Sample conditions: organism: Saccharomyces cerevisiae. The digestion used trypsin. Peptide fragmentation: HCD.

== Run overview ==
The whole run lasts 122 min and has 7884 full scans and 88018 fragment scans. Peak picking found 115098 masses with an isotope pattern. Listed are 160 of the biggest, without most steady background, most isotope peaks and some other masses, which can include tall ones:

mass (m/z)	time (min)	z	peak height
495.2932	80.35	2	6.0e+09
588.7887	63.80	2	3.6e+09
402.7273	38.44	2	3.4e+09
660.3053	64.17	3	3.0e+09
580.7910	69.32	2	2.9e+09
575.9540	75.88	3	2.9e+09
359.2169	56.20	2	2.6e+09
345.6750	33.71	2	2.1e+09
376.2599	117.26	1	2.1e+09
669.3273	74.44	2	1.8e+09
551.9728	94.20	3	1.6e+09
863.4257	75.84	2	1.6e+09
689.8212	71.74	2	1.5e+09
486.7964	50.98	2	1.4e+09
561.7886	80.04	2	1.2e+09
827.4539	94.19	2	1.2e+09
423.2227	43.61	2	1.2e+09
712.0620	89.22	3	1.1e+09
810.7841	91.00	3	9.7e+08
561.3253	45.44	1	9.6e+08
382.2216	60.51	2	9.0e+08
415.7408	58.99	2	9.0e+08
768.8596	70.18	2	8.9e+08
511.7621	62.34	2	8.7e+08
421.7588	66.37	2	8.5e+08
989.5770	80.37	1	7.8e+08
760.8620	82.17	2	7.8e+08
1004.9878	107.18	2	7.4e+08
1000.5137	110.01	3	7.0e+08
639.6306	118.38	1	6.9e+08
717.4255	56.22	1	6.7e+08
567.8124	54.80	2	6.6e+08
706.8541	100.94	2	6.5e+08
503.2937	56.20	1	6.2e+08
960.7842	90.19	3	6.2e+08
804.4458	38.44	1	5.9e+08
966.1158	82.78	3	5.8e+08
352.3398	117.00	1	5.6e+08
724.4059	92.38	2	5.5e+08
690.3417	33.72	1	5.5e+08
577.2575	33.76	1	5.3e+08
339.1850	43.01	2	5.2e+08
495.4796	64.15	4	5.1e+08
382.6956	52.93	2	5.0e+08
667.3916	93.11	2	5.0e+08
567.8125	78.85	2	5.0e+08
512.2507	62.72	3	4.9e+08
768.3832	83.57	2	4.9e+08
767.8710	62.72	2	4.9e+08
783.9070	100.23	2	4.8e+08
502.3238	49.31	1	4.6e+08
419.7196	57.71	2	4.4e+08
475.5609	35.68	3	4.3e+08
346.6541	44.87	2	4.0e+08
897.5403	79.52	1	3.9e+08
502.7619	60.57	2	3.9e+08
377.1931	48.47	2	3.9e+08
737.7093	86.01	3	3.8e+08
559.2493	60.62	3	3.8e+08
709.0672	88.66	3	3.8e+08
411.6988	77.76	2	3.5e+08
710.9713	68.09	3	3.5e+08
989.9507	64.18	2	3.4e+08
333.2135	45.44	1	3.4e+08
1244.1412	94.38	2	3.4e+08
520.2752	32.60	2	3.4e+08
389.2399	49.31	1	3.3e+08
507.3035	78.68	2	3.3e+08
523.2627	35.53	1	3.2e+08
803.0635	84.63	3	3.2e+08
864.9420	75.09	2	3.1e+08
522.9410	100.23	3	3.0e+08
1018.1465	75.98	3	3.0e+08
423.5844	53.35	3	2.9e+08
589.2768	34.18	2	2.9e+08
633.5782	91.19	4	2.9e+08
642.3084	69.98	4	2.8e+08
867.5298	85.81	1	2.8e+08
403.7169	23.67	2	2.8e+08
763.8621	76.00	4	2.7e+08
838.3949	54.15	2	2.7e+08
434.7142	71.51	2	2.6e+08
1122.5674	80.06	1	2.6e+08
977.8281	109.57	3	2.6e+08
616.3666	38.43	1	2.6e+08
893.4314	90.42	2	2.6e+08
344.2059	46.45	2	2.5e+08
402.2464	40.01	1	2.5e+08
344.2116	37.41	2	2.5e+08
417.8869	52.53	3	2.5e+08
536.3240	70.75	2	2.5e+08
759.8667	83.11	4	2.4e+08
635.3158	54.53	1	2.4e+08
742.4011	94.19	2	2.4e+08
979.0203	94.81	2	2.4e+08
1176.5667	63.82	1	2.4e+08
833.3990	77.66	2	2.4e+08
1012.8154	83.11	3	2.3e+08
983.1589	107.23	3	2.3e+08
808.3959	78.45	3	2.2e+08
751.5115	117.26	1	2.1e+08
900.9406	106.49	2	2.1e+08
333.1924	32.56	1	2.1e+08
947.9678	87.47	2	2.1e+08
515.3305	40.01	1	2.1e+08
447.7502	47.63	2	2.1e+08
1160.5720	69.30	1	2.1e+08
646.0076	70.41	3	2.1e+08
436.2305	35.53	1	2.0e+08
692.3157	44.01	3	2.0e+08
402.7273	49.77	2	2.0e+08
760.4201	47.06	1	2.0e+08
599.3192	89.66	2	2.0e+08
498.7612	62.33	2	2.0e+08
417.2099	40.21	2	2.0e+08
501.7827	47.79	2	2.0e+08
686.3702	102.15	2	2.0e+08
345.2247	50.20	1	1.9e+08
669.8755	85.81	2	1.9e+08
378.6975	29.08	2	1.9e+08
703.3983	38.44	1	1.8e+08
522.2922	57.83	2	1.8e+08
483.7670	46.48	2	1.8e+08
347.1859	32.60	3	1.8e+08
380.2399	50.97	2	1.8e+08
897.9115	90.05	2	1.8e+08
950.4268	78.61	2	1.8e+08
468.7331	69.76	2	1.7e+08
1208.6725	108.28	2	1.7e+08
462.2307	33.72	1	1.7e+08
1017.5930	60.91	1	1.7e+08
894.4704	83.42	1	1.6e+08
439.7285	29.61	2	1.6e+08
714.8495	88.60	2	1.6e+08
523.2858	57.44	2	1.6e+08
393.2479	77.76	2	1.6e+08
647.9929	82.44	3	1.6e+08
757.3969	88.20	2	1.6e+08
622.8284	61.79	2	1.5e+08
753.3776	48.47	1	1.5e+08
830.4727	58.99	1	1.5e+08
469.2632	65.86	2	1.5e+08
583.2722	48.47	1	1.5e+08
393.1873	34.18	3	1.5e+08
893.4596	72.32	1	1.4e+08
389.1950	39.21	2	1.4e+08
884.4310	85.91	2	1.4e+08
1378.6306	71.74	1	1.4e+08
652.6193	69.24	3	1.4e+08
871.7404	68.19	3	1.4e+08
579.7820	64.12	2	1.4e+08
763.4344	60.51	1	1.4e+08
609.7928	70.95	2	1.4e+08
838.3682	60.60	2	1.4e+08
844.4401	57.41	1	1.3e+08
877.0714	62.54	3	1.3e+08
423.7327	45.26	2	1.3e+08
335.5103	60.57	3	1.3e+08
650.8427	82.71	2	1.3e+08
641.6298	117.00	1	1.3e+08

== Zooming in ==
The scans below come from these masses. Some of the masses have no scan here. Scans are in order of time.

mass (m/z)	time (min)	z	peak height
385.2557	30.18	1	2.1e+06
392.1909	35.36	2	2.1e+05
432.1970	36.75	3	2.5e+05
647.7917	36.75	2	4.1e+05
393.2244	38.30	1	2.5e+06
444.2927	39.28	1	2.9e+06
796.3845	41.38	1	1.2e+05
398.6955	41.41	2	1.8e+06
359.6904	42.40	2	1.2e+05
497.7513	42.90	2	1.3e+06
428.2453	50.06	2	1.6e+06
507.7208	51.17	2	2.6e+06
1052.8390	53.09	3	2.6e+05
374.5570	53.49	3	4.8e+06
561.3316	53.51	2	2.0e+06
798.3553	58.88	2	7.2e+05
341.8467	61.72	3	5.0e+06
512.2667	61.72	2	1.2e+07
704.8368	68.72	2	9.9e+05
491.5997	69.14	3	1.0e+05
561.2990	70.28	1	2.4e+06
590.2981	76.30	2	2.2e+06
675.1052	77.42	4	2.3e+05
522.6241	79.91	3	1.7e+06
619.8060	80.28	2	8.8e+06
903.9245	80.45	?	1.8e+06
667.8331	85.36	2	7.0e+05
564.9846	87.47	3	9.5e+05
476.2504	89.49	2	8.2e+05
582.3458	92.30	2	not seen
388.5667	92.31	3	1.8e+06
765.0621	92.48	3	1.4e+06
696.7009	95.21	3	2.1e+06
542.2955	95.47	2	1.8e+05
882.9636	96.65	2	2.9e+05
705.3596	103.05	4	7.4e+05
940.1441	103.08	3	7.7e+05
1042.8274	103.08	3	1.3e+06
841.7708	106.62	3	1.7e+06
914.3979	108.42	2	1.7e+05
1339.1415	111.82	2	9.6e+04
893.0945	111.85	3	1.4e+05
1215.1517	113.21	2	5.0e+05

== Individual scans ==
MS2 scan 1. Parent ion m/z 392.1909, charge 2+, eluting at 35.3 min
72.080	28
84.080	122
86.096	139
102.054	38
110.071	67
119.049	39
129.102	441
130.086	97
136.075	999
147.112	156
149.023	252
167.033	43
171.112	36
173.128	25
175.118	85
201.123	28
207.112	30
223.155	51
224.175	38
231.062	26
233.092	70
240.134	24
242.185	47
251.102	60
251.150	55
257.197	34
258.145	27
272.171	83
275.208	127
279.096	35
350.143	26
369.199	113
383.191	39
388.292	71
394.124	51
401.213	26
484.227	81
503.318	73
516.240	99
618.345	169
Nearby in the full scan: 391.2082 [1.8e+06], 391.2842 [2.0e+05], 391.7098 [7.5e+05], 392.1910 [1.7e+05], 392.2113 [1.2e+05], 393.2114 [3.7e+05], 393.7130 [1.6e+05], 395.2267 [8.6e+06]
Likeliest peptide: EGLDGHR, 90%
Peak annotations: imm L/I (86.096), a1 (102.054), imm H (110.071), y1 (175.118), y3 (369.199), precursor-H2O++ (383.191), y4 (484.227)

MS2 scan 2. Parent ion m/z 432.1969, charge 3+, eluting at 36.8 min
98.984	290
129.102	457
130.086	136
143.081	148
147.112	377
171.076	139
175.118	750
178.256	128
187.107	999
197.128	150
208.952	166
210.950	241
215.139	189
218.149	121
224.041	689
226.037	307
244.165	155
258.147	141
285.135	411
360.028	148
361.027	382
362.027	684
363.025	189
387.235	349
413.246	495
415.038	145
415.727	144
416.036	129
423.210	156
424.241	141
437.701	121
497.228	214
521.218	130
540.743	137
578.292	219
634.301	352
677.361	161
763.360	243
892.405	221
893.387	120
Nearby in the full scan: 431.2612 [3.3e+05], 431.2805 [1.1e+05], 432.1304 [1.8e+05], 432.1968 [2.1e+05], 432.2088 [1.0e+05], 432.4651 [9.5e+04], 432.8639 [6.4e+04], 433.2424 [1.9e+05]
Likeliest peptide: DVSTEDDETRK, 99%
Peak annotations: y1-H2O (129.102), y1-NH3 (130.086), y1 (147.112), a2 (187.107), y4-H2O++ (258.147), y3-NH3 (387.235), y7-H2O++ (437.701), y8++ (497.228), y9++ (540.743), y6 (763.360), y7 (892.405)

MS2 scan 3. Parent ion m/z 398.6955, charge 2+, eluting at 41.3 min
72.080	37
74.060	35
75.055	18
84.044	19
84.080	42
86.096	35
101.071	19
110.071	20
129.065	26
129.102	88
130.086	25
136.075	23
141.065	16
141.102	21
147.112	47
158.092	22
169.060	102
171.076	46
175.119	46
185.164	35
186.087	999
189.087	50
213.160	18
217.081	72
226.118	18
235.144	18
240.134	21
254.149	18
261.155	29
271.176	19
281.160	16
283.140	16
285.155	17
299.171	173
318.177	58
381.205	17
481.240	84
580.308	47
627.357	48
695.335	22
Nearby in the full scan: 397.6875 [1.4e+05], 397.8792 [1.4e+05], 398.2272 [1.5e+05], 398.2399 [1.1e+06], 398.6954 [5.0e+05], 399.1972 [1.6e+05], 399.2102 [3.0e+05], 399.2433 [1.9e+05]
Likeliest peptide: TDVYGNK, 99%
Peak annotations: imm V (72.080), a1 (74.060), imm K-NH3 (84.080), y1-H2O (129.102), y1-NH3 (130.086), imm Y (136.075), y1 (147.112), a2 (189.087), b2 (217.081), y2 (261.155), y3 (318.177), y4 (481.240), y5 (580.308), y6 (695.335)

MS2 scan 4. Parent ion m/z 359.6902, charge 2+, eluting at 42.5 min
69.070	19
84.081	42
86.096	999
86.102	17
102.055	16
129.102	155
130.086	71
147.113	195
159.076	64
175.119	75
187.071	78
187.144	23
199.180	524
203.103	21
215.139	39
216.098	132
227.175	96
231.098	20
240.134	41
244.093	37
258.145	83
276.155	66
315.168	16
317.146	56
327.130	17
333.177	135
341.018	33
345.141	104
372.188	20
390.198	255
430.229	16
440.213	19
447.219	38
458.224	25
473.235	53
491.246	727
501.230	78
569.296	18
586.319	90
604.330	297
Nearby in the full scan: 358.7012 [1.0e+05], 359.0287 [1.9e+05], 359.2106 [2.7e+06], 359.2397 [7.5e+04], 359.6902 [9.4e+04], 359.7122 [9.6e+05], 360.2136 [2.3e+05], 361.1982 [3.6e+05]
Likeliest peptide: KGEAGEK, 55%; else GEKGAEK, 20%; else anything else, 25%
Peak annotations (first sequence): imm K-NH3 (84.081), imm E (102.055), y1-H2O (129.102), y1-NH3 (130.086), y1 (147.113), y2-H2O (258.145), y2 (276.155), b3 (315.168), y3 (333.177)

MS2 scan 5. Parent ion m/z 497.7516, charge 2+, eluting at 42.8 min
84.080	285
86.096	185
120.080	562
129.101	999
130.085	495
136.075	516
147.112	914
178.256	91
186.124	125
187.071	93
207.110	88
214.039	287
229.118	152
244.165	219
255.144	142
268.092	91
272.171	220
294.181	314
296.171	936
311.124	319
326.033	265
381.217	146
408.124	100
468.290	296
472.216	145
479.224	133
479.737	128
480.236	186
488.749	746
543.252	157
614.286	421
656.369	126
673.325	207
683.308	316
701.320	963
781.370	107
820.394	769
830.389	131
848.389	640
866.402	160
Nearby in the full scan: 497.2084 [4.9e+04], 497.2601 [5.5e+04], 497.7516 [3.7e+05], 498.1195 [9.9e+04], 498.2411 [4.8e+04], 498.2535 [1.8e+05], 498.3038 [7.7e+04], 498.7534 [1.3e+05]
Likeliest peptide: GREEAASFK, 99%
Peak annotations: imm K-NH3 (84.080), imm F (120.080), y1-H2O (129.101), y1-NH3 (130.085), y1 (147.112), y2 (294.181), y3 (381.217), b4 (472.216), precursor-H2O++ (488.749), b5 (543.252), b6 (614.286), a7 (673.325), b7-H2O (683.308), b7 (701.320), y7 (781.370), a8 (820.394), b8-H2O (830.389), b8 (848.389)

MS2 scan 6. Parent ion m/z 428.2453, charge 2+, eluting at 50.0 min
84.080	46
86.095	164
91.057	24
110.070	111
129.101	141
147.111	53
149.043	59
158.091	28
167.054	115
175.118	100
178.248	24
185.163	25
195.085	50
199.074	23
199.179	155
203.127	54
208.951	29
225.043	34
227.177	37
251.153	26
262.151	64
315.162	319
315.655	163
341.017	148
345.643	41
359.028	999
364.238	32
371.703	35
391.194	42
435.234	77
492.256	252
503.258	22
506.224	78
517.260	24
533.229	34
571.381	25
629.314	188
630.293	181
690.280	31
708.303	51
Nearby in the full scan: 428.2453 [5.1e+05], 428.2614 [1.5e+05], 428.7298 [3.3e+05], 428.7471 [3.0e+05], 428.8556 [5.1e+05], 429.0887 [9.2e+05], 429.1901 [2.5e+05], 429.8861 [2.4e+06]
Likeliest peptide: IIHGPYR, 95%
Peak annotations: imm L/I (86.095), imm H (110.070), y1-NH3 (158.091), y1 (175.118), a2 (199.179), b2 (227.177), y5++ (315.162), b3 (364.238), y6++ (371.703), y3 (435.234), y4 (492.256), y5 (629.314)

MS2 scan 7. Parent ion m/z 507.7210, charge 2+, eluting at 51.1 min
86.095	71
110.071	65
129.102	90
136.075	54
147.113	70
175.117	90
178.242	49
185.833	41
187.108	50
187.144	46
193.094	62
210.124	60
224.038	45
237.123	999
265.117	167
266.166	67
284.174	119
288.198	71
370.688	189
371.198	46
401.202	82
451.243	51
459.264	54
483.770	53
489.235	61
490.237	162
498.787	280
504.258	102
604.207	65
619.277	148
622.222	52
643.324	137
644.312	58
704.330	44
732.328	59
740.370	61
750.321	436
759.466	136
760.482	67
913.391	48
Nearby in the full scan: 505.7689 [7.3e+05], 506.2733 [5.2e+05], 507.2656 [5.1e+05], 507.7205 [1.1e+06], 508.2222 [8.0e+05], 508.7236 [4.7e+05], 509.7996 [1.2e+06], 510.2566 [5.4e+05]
Likeliest peptide: TYMDGYHK, 99%
Peak annotations: imm H (110.071), y1-H2O (129.102), imm Y (136.075), y1 (147.113), a2 (237.123), b2 (265.117), y2 (284.174), y4 (504.258), y5 (619.277), y6-H2O (732.328), y6 (750.321), y7 (913.391)

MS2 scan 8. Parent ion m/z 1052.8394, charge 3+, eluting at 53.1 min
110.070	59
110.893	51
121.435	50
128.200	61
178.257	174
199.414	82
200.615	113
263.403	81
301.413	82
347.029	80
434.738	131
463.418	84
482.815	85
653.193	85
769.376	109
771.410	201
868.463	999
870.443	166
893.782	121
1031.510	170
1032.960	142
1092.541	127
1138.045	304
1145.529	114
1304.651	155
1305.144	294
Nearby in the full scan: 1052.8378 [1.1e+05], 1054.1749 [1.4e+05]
Likeliest peptide: ASTM[+15.9949]AAPVHPQQQQQPNAYSHPPAAGAQTR, 60%; else anything else, 40%
Peak annotations: imm H (110.070), y9++ (434.738), y15++ (769.376), y8 (771.410), y9 (868.463), precursor-CH4SO+++ (1031.510), y11 (1092.541), y21++ (1138.045), y24++ (1304.651), y24++ M+1 (1305.144)

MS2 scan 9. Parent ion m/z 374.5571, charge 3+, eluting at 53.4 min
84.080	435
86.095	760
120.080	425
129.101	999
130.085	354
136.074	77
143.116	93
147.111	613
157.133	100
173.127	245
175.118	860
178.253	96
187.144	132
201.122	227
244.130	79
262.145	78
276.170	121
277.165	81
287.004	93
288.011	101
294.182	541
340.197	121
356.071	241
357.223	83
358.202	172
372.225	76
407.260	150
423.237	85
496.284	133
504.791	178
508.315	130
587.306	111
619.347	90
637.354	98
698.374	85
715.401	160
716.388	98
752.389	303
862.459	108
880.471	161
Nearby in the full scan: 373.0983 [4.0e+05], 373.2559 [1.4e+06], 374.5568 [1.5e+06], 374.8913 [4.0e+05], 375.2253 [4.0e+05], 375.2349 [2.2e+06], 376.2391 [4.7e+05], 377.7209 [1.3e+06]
Likeliest peptide: IKKDETLFK, 99%
Peak annotations: imm K-NH3 (84.080), imm L/I (86.095), imm F (120.080), y1-H2O (129.101), y1-NH3 (130.085), y1 (147.111), int KD (244.130), y2-H2O (276.170), y2 (294.182), b6++ (358.202), int KKD (372.225), y3 (407.260), y8-NH3++ (496.284), y8++ (504.791), y4 (508.315), y5-H2O (619.347), y5 (637.354), b6-NH3 (698.374), b6 (715.401), y6 (752.389), y7-H2O (862.459), y7 (880.471)

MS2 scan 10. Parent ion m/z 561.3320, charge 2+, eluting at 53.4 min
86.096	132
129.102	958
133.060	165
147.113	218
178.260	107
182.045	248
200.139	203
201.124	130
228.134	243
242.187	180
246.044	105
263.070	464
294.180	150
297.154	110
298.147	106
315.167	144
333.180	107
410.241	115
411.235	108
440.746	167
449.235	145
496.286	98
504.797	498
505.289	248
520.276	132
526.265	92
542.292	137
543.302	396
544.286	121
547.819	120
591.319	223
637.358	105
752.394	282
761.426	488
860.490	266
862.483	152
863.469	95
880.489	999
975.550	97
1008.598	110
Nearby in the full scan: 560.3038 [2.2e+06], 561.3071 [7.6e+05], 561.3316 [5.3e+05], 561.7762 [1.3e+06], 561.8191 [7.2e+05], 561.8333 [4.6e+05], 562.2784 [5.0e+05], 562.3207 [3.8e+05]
Same neutral mass as scan 9, in a different charge state and at about the same time. Shared peaks include scan 9's y1, y2, y5, y6, y7 and y8++.
Likeliest peptide: IKKDETLFK, 99%
Peak annotations: imm L/I (86.096), y1-H2O (129.102), y1 (147.113), b2 (242.187), y2 (294.180), y7++ (440.746), y8-NH3++ (496.286), y8++ (504.797), y5 (637.358), y6 (752.394), y7-H2O (862.483), y7 (880.489), b8 (975.550)

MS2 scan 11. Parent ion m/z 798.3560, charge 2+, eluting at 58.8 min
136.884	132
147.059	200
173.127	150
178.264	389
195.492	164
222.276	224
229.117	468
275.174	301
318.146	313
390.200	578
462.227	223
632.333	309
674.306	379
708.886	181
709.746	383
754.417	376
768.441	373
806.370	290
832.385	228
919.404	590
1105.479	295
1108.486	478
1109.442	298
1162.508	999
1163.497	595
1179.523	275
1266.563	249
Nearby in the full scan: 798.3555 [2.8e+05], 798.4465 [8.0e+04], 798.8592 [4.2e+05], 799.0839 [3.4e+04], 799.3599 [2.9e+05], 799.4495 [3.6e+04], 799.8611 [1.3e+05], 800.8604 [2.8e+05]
Likeliest peptide: IDTSAC[+71.0371]QC[+71.0371]EIDQK, 90%
Peak annotations: b2 (229.117), y2 (275.174), y3 (390.200), y5 (632.333), y6 (806.370), y8 (1108.486), y9-NH3 (1162.508), y9 (1179.523), y10 (1266.563)

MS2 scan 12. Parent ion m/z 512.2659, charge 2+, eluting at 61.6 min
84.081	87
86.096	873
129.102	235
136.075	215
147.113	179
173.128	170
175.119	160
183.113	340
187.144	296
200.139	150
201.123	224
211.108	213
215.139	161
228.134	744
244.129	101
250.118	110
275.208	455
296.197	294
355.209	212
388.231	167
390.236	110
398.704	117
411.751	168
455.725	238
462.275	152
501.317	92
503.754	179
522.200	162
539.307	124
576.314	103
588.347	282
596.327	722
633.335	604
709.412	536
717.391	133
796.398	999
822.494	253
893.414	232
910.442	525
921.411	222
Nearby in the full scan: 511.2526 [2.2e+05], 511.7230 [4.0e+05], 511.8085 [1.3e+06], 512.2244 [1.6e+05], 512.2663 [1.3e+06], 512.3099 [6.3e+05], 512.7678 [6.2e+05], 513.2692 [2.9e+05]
Likeliest peptide: LNYGWDKK, 99%
Peak annotations: imm K-NH3 (84.081), imm L/I (86.096), y1-H2O (129.102), imm Y (136.075), y1 (147.113), a2 (200.139), b2-NH3 (211.108), b2 (228.134), int DK (244.129), y2 (275.208), y3 (390.236), y6++ (398.704), y7++ (455.725), precursor-NH3++ (503.754), int YGWD (522.200), y4 (576.314), y5 (633.335), y6 (796.398), y7-NH3 (893.414), y7 (910.442)

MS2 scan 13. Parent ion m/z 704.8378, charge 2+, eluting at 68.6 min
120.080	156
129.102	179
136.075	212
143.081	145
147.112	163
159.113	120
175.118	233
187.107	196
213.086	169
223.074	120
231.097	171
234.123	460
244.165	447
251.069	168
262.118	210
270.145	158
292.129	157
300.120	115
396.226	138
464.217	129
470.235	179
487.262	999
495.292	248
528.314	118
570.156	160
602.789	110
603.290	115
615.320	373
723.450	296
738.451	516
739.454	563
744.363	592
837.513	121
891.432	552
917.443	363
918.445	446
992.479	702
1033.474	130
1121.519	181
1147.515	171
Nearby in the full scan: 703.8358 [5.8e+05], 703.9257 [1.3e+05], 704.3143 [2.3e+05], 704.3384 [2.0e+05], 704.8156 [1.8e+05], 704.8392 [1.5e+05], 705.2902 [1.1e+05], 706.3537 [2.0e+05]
Likeliest peptide: VSTETFEQPSQR, 99%
Peak annotations: imm F (120.080), a2 (159.113), y1 (175.118), b2 (187.107), int TE-H2O (213.086), int TE (231.097), b3-H2O (270.145), y4-NH3 (470.235), y4 (487.262), y5 (615.320), y6 (744.363), y7 (891.432), y8 (992.479), y9 (1121.519)

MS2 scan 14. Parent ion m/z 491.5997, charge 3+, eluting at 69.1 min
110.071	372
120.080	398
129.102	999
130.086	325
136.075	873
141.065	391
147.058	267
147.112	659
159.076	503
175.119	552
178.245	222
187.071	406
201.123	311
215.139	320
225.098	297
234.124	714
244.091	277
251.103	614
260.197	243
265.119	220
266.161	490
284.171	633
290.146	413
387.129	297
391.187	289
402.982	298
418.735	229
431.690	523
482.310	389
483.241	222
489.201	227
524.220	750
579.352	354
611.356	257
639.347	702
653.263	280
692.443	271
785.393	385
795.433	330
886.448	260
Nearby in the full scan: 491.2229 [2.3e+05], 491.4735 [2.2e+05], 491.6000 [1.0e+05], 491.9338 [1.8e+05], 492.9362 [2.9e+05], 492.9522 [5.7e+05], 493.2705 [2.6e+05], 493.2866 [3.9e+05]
Likeliest peptide: RHDDEKLTAFLK, 99%
Peak annotations: imm H (110.071), imm F (120.080), y1-H2O (129.102), y1-NH3 (130.086), y1 (147.112), y2 (260.197), b6++ (391.187), b4 (524.220), y5 (579.352), b5 (653.263), y6 (692.443)

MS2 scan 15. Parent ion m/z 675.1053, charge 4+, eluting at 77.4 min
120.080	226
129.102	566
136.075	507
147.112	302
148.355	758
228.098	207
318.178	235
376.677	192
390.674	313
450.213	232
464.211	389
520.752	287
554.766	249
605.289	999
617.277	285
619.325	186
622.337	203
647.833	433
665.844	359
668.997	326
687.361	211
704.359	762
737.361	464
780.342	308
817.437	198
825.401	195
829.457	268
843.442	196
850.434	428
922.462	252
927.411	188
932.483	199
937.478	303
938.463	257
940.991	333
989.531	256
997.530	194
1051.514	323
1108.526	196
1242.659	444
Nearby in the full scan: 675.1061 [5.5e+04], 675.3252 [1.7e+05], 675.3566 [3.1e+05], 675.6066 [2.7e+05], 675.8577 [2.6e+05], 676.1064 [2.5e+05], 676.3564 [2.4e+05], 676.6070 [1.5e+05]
Likeliest peptide: AAAHEHYFLSVTKPGVTAIVGTEGNK, 90%
Peak annotations: imm F (120.080), y1-H2O (129.102), imm Y (136.075), y1 (147.112), y3 (318.178), b7++ (390.674), b8++ (464.211), b9++ (520.752), y6 (605.289), b6 (617.277), y7 (704.359), b7 (780.342), y8 (817.437), y17++ (829.457), b8 (927.411), b18-NH3++ (932.483), b18++ (940.991), y10 (989.531), b19++ (997.530), y13 (1242.659)

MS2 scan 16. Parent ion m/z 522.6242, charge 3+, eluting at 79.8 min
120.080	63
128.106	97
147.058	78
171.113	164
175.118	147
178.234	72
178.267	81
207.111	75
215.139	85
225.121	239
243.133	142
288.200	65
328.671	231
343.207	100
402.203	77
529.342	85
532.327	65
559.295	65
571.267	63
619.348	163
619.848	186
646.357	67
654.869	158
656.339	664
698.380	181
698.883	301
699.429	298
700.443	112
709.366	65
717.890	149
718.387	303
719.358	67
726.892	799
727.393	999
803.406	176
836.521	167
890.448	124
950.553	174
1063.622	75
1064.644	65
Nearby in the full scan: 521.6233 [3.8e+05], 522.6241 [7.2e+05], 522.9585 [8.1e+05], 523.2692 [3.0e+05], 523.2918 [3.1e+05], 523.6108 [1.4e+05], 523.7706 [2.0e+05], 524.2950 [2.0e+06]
Likeliest peptide: IGSAC[+71.0371]LNHGLQILR, 90%
Peak annotations: b2 (171.113), y1 (175.118), y2 (288.200), y4 (529.342), y9++ (532.327), y10++ (619.348), y10++ M+1 (619.848), y11-NH3++ (646.357), y11++ (654.869), y12++ (698.380), y12++ M+1 (698.883), y13-H2O++ (717.890), y13-NH3++ (718.387), y13++ (726.892), y13++ M+1 (727.393), y7 (836.521), y8 (950.553), y9 (1063.622)

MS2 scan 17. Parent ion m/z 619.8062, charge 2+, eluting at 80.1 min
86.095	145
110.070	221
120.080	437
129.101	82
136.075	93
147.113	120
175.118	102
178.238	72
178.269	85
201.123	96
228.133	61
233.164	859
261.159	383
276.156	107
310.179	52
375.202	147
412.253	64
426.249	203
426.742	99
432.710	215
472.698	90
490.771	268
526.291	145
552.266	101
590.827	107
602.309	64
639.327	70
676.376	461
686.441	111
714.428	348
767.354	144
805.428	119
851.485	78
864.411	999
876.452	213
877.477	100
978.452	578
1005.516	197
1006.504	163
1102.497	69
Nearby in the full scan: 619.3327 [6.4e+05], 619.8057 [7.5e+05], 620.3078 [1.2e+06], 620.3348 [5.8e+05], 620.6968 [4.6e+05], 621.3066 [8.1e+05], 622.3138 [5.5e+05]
Likeliest peptide: FLNPSQFEEK, 99%
Peak annotations: imm L/I (86.095), imm F (120.080), y1-H2O (129.101), y1 (147.113), int LN (228.133), a2 (233.164), b2 (261.159), y2 (276.156), b3 (375.202), y7++ (432.710), y4 (552.266), y6 (767.354), y7 (864.411), y8 (978.452)
Likely co-fragmented peptide: RPFLSLHEAEPVTGFR [z=3] - y1 (175.118), y6 (676.376), b6 (714.428), b7 (851.485), y8 (876.452)

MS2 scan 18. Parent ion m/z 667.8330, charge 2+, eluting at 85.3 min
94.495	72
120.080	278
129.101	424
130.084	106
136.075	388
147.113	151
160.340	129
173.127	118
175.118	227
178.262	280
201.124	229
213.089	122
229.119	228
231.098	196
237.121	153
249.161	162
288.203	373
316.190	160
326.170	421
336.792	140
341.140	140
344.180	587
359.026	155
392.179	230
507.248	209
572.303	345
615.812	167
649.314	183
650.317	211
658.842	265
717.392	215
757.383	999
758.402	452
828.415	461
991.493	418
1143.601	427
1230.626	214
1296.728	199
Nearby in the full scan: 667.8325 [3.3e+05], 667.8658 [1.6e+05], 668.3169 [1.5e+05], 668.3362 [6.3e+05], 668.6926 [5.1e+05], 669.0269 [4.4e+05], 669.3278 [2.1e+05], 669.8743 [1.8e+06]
Likeliest peptide: [+42.0106]-TSLYAPGAEDIR, 99%
Peak annotations: imm Y (136.075), int SL-CO (173.127), y1 (175.118), int SL (201.124), b2-H2O (213.089), int DI (229.119), b2 (231.098), y2 (288.203), a3 (316.190), b3-H2O (326.170), b3 (344.180), b4 (507.248), y7 (757.383), y8 (828.415), y9 (991.493)

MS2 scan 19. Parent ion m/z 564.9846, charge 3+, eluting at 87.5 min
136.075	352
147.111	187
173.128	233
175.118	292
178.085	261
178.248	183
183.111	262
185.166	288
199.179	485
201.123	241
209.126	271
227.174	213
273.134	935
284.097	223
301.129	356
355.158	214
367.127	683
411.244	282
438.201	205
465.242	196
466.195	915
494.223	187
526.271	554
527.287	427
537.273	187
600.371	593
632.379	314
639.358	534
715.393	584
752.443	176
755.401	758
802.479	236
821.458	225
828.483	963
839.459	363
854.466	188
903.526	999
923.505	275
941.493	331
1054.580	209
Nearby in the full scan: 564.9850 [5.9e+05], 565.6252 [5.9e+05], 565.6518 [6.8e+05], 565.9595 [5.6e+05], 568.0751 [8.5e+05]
Likeliest peptide: REQLLDVSLLDVHR, 99%
Peak annotations: y1 (175.118), y3 (411.244), int LDVH (465.242), y4 (526.271), b4 (527.287), y5 (639.358), y6 (752.443), b6 (755.401), y7-H2O (821.458), y7 (839.459), b7 (854.466), b8-H2O (923.505), b8 (941.493), b9 (1054.580)

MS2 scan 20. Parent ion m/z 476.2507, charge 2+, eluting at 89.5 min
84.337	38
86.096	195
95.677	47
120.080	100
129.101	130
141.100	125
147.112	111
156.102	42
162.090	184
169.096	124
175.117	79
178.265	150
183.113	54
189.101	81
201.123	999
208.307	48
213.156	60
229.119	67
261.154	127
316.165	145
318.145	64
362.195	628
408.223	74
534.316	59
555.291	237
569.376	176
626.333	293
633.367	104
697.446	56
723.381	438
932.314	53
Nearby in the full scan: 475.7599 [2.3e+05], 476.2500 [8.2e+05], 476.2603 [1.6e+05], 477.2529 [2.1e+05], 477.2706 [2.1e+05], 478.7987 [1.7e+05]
Likeliest peptide: DIPAFFNK, 99%
Peak annotations: imm L/I (86.096), imm F (120.080), y1-H2O (129.101), int PA-CO (141.100), y1 (147.112), int PA (169.096), a2 (201.123), b2 (229.119), y2 (261.154), int PAF (316.165), y6++ (362.195), y3 (408.223), y4 (555.291), y5 (626.333), y6 (723.381)

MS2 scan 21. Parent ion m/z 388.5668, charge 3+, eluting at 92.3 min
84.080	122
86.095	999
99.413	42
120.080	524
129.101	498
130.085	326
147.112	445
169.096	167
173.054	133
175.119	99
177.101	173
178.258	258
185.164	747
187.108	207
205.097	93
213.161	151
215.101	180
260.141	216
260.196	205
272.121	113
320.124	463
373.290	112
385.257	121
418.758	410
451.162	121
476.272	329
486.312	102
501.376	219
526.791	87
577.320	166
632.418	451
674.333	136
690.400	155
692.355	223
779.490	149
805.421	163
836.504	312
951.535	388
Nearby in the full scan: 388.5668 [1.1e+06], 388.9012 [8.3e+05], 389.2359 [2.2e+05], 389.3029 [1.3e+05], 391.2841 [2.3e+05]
Likeliest peptide: IVDGFMKLLK, 99%
Peak annotations: imm K-NH3 (84.080), imm L/I (86.095), imm F (120.080), y1-H2O (129.101), y1-NH3 (130.085), y1 (147.112), int GF-CO (177.101), a2 (185.164), int VD-CO (187.108), int GF (205.097), b2 (213.161), int VD (215.101), int MK (260.141), y2 (260.196), int DGF (320.124), y7++ (418.758), int DGFM (451.162), y8++ (476.272), int MKLL (486.312), y4 (501.376), y5 (632.418), y6 (779.490), y7 (836.504), y8 (951.535)

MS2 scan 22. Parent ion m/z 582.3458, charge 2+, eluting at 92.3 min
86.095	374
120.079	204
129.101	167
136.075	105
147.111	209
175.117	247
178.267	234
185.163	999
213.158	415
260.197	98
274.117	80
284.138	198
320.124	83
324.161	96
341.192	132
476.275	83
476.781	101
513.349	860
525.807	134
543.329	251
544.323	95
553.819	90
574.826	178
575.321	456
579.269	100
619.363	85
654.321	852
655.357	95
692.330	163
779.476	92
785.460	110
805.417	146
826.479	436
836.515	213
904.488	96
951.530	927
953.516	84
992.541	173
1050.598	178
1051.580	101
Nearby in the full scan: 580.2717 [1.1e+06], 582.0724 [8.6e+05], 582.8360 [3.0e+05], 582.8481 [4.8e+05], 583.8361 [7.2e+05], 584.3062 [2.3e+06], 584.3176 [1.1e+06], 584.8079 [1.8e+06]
Same neutral mass as scan 21, in a different charge state and at about the same time. Shared peaks include scan 21's b2, y1, y2, y6, y7, y8 and y8++.
Likeliest peptide: IVDGFMKLLK, 99%
Peak annotations: imm L/I (86.095), imm F (120.079), y1-H2O (129.101), y1 (147.111), a2 (185.163), b2 (213.158), y2 (260.197), int DGF (320.124), y8++ (476.275), y9++ (525.807), y6 (779.476), y7 (836.515), b8 (904.488), y8 (951.530), y9 (1050.598)

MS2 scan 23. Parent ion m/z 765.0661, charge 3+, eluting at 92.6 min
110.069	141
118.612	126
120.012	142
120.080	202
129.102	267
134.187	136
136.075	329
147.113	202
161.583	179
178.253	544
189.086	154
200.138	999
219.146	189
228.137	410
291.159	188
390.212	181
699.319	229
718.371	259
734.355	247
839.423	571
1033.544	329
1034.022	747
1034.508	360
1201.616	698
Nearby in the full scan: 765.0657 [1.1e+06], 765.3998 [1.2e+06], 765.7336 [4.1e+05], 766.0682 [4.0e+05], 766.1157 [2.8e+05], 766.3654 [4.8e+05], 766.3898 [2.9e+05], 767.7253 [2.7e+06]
Likeliest peptide: NLSTSIPLHEPSLTADNLGWK, 90%
Peak annotations: imm H (110.069), y1-H2O (129.102), y1 (147.113), int ST (189.086), a2 (200.138), b2 (228.137), y3 (390.212), y13++ (734.355), y15++ (839.423), y19++ (1033.544), y11 (1201.616)

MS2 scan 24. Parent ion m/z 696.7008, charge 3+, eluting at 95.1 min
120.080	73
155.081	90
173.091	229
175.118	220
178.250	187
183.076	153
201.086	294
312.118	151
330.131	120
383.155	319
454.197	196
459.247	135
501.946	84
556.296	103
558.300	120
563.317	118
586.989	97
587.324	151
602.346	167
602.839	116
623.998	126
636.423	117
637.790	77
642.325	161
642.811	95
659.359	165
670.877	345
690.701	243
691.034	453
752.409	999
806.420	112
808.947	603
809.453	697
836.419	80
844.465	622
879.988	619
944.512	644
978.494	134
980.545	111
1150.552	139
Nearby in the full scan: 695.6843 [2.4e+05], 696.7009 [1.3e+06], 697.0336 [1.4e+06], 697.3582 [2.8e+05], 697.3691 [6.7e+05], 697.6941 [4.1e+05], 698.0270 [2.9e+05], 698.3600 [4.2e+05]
Likeliest peptide: EAEAAIYHLQLFEELRR, 99%
Peak annotations: imm F (120.080), a2 (173.091), y1 (175.118), b2-H2O (183.076), b2 (201.086), b3-H2O (312.118), b3 (330.131), b4-H2O (383.155), b5-H2O (454.197), y9++ (602.346), y10++ (670.877), precursor-H2O+++ (690.701), precursor-NH3+++ (691.034), y11++ (752.409), y12++ (808.947), y12++ M+1 (809.453), y13++ (844.465), y14++ (879.988), y15++ (944.512)

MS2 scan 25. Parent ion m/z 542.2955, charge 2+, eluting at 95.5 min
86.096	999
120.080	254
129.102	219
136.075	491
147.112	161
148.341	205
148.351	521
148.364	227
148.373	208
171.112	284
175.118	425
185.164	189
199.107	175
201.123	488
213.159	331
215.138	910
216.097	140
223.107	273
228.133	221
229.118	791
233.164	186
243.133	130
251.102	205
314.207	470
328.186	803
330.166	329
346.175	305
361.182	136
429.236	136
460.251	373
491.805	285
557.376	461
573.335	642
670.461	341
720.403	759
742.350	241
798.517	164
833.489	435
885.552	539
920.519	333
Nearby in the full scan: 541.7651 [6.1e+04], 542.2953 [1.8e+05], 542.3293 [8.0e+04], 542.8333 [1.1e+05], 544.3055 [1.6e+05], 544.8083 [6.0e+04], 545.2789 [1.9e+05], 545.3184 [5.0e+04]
Likeliest peptide: YSLFLVADR, 99%
Peak annotations: imm L/I (86.096), imm F (120.080), imm Y (136.075), y1 (175.118), a2 (223.107), b2 (251.102), b3-H2O (346.175), y3 (361.182), y4 (460.251), y5 (573.335), y6 (720.403), y7 (833.489), y8 (920.519)

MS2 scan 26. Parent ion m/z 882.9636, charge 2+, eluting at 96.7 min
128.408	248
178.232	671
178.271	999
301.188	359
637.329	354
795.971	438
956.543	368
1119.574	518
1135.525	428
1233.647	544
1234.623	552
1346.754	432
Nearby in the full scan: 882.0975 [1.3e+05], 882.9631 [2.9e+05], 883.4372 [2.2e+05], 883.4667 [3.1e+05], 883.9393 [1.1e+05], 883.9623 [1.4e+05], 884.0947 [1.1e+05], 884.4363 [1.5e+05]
Likeliest peptide: LASM[+15.9949]LNYNLESLVGPK, 90%
Peak annotations: y3 (301.188), y9 (956.543), y11 (1233.647), y12 (1346.754)

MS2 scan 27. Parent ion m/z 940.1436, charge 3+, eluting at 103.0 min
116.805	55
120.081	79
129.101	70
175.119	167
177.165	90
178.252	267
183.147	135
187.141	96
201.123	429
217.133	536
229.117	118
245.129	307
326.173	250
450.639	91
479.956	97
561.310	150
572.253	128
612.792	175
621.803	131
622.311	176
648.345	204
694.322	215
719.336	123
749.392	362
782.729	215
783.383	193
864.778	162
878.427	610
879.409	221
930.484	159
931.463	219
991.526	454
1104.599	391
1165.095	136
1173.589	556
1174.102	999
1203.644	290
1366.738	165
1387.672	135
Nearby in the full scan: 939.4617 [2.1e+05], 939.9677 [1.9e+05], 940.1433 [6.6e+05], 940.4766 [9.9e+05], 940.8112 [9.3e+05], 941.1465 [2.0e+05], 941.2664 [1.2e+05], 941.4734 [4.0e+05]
Likeliest peptide: DLPFPLENQHNFYVLIETSGSNKR, 90%
Peak annotations: imm F (120.081), y1 (175.119), a2 (201.123), int PF-CO (217.133), b2 (229.117), int PF (245.129), b3 (326.173), y5 (561.310), y6 (648.345), y7 (749.392), y8 (878.427), y9 (991.526), y10 (1104.599), y20-NH3++ (1165.095), y20++ (1173.589), y12 (1366.738)

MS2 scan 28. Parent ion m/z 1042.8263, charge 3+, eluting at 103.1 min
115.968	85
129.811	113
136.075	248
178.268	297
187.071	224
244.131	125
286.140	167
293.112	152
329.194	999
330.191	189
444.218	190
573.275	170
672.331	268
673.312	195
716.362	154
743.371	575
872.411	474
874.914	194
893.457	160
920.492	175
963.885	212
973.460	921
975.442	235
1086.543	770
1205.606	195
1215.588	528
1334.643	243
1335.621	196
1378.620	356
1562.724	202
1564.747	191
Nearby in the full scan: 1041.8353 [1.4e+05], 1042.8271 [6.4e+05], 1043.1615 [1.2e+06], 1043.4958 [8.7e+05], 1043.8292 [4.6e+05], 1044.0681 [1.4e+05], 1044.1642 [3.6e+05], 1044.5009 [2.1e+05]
Likeliest peptide: unassigned

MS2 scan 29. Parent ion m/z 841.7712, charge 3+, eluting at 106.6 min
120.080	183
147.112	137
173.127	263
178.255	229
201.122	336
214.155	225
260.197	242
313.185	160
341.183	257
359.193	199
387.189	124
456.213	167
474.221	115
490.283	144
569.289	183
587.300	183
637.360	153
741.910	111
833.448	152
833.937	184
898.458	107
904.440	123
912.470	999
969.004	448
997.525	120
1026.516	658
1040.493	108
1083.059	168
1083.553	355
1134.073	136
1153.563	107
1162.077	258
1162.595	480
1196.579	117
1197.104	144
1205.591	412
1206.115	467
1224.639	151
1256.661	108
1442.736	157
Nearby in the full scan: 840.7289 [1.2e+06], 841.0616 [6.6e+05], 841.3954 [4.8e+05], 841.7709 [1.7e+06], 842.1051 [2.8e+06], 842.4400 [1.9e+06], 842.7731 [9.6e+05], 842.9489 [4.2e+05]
Likeliest peptide: ISGTIDIPEDRSELVNFFTELK, 99%
Peak annotations: imm F (120.080), y1 (147.112), a2 (173.127), b2 (201.122), y2 (260.197), b4-H2O (341.183), b4 (359.193), int GTID (387.189), y4 (490.283), b6-H2O (569.289), b6 (587.300), y5 (637.360), y12++ (741.910), y7 (898.458), y15++ (912.470), y16++ (969.004), y8 (997.525), y17++ (1026.516), y18++ (1083.059), y18++ M+1 (1083.553), y20-NH3++ (1153.563), y20++ (1162.077), y21-NH3++ (1197.104), y21++ (1205.591)

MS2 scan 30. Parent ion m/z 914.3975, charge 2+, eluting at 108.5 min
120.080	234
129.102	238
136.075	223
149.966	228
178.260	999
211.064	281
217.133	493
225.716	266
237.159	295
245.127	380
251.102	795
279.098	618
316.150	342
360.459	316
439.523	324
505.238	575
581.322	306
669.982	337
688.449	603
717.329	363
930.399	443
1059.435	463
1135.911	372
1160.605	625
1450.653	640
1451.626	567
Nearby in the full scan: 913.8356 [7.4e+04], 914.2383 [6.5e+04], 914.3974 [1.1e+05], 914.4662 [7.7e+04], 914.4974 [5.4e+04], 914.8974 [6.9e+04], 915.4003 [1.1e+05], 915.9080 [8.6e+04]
Likeliest peptide: DYVPFFEYFDGDTGR, 90%
Peak annotations: imm F (120.080), imm Y (136.075), a2 (251.102), b2 (279.098), y5 (505.238), y8 (930.399), y9 (1059.435), y12 (1450.653)

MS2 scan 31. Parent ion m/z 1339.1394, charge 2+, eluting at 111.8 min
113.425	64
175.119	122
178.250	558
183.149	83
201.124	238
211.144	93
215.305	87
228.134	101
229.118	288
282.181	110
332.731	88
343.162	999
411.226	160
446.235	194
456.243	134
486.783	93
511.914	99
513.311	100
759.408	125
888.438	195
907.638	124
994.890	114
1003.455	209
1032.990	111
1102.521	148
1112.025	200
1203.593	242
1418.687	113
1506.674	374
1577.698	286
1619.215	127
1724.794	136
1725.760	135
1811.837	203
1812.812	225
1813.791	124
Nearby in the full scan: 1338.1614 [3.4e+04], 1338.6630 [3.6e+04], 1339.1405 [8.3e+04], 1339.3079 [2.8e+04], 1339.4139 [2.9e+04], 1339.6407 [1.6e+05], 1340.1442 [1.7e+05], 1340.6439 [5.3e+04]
Likeliest peptide: DINIPIAESFAC[+71.0371]ETVDEALEAAER, 90%
Peak annotations: y1 (175.119), int IP-CO (183.149), a2 (201.124), int IP (211.144), int IN (228.134), b2 (229.118), int PIA (282.181), b3 (343.162), int PIAE (411.226), y4 (446.235), b4 (456.243), y7 (759.408), y8 (888.438), y9 (1003.455), y10 (1102.521), y11 (1203.593), y13 (1506.674), y14 (1577.698), y15 (1724.794), y16 (1811.837)

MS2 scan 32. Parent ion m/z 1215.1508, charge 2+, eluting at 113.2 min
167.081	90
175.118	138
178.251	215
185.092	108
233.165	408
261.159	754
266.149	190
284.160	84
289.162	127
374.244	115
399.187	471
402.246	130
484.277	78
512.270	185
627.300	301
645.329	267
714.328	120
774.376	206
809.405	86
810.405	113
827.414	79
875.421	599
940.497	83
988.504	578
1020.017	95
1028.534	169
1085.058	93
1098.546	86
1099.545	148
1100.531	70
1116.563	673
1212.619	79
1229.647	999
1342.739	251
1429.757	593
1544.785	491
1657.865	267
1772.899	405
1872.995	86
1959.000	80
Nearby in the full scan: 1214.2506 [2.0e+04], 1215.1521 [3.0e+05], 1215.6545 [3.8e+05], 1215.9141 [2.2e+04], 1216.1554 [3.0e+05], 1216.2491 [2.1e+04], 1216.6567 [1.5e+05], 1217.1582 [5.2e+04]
Likeliest peptide: LFLPSVDLDSILQLTENELNR, 99%
Peak annotations: int PS-H2O (167.081), y1 (175.118), int PS (185.092), a2 (233.165), b2 (261.159), int PSV-H2O (266.149), int PSV (284.160), y2 (289.162), b3 (374.244), int PSVD (399.187), y3 (402.246), int PSVDL (512.270), int PSVDLD (627.300), y5 (645.329), y6 (774.376), y7 (875.421), y8 (988.504), y18-NH3++ (1020.017), y18++ (1028.534), y9-H2O (1098.546), y9-NH3 (1099.545), y9 (1116.563), y10-NH3 (1212.619), y10 (1229.647), y11 (1342.739), y12 (1429.757), y13 (1544.785), y14 (1657.865), y15 (1772.899), y17 (1959.000)

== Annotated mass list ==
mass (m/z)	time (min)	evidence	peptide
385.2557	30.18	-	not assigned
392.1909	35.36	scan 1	EGLDGHR
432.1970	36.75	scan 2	DVSTEDDETRK
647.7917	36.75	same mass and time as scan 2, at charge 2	DVSTEDDETRK
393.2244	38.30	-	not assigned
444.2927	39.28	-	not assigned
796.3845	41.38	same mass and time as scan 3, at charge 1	TDVYGNK
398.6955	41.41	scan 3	TDVYGNK
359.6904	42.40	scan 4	KGEAGEK (uncertain)
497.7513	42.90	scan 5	GREEAASFK
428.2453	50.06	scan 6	IIHGPYR
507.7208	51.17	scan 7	TYMDGYHK
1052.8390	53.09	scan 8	ASTM[+15.9949]AAPVHPQQQQQPNAYSHPPAAGAQTR (uncertain)
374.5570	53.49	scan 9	IKKDETLFK
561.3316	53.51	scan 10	IKKDETLFK
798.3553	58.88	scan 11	IDTSAC[+71.0371]QC[+71.0371]EIDQK
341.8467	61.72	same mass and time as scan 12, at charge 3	LNYGWDKK
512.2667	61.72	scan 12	LNYGWDKK
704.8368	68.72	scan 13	VSTETFEQPSQR
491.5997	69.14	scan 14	RHDDEKLTAFLK
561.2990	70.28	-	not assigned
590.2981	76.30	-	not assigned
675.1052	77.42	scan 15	AAAHEHYFLSVTKPGVTAIVGTEGNK
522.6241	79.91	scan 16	IGSAC[+71.0371]LNHGLQILR
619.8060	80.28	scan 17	FLNPSQFEEK
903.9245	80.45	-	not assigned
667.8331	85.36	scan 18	[+42.0106]-TSLYAPGAEDIR
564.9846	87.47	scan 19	REQLLDVSLLDVHR
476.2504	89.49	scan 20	DIPAFFNK
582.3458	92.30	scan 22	IVDGFMKLLK
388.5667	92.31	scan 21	IVDGFMKLLK
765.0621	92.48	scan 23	NLSTSIPLHEPSLTADNLGWK
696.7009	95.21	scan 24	EAEAAIYHLQLFEELRR
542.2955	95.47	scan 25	YSLFLVADR
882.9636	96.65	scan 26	LASM[+15.9949]LNYNLESLVGPK
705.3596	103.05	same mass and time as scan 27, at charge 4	DLPFPLENQHNFYVLIETSGSNKR
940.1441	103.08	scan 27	DLPFPLENQHNFYVLIETSGSNKR
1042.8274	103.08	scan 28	not assigned
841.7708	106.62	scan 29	ISGTIDIPEDRSELVNFFTELK
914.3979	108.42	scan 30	DYVPFFEYFDGDTGR
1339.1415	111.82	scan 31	DINIPIAESFAC[+71.0371]ETVDEALEAAER
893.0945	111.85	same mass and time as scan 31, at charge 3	DINIPIAESFAC[+71.0371]ETVDEALEAAER
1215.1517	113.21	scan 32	LFLPSVDLDSILQLTENELNR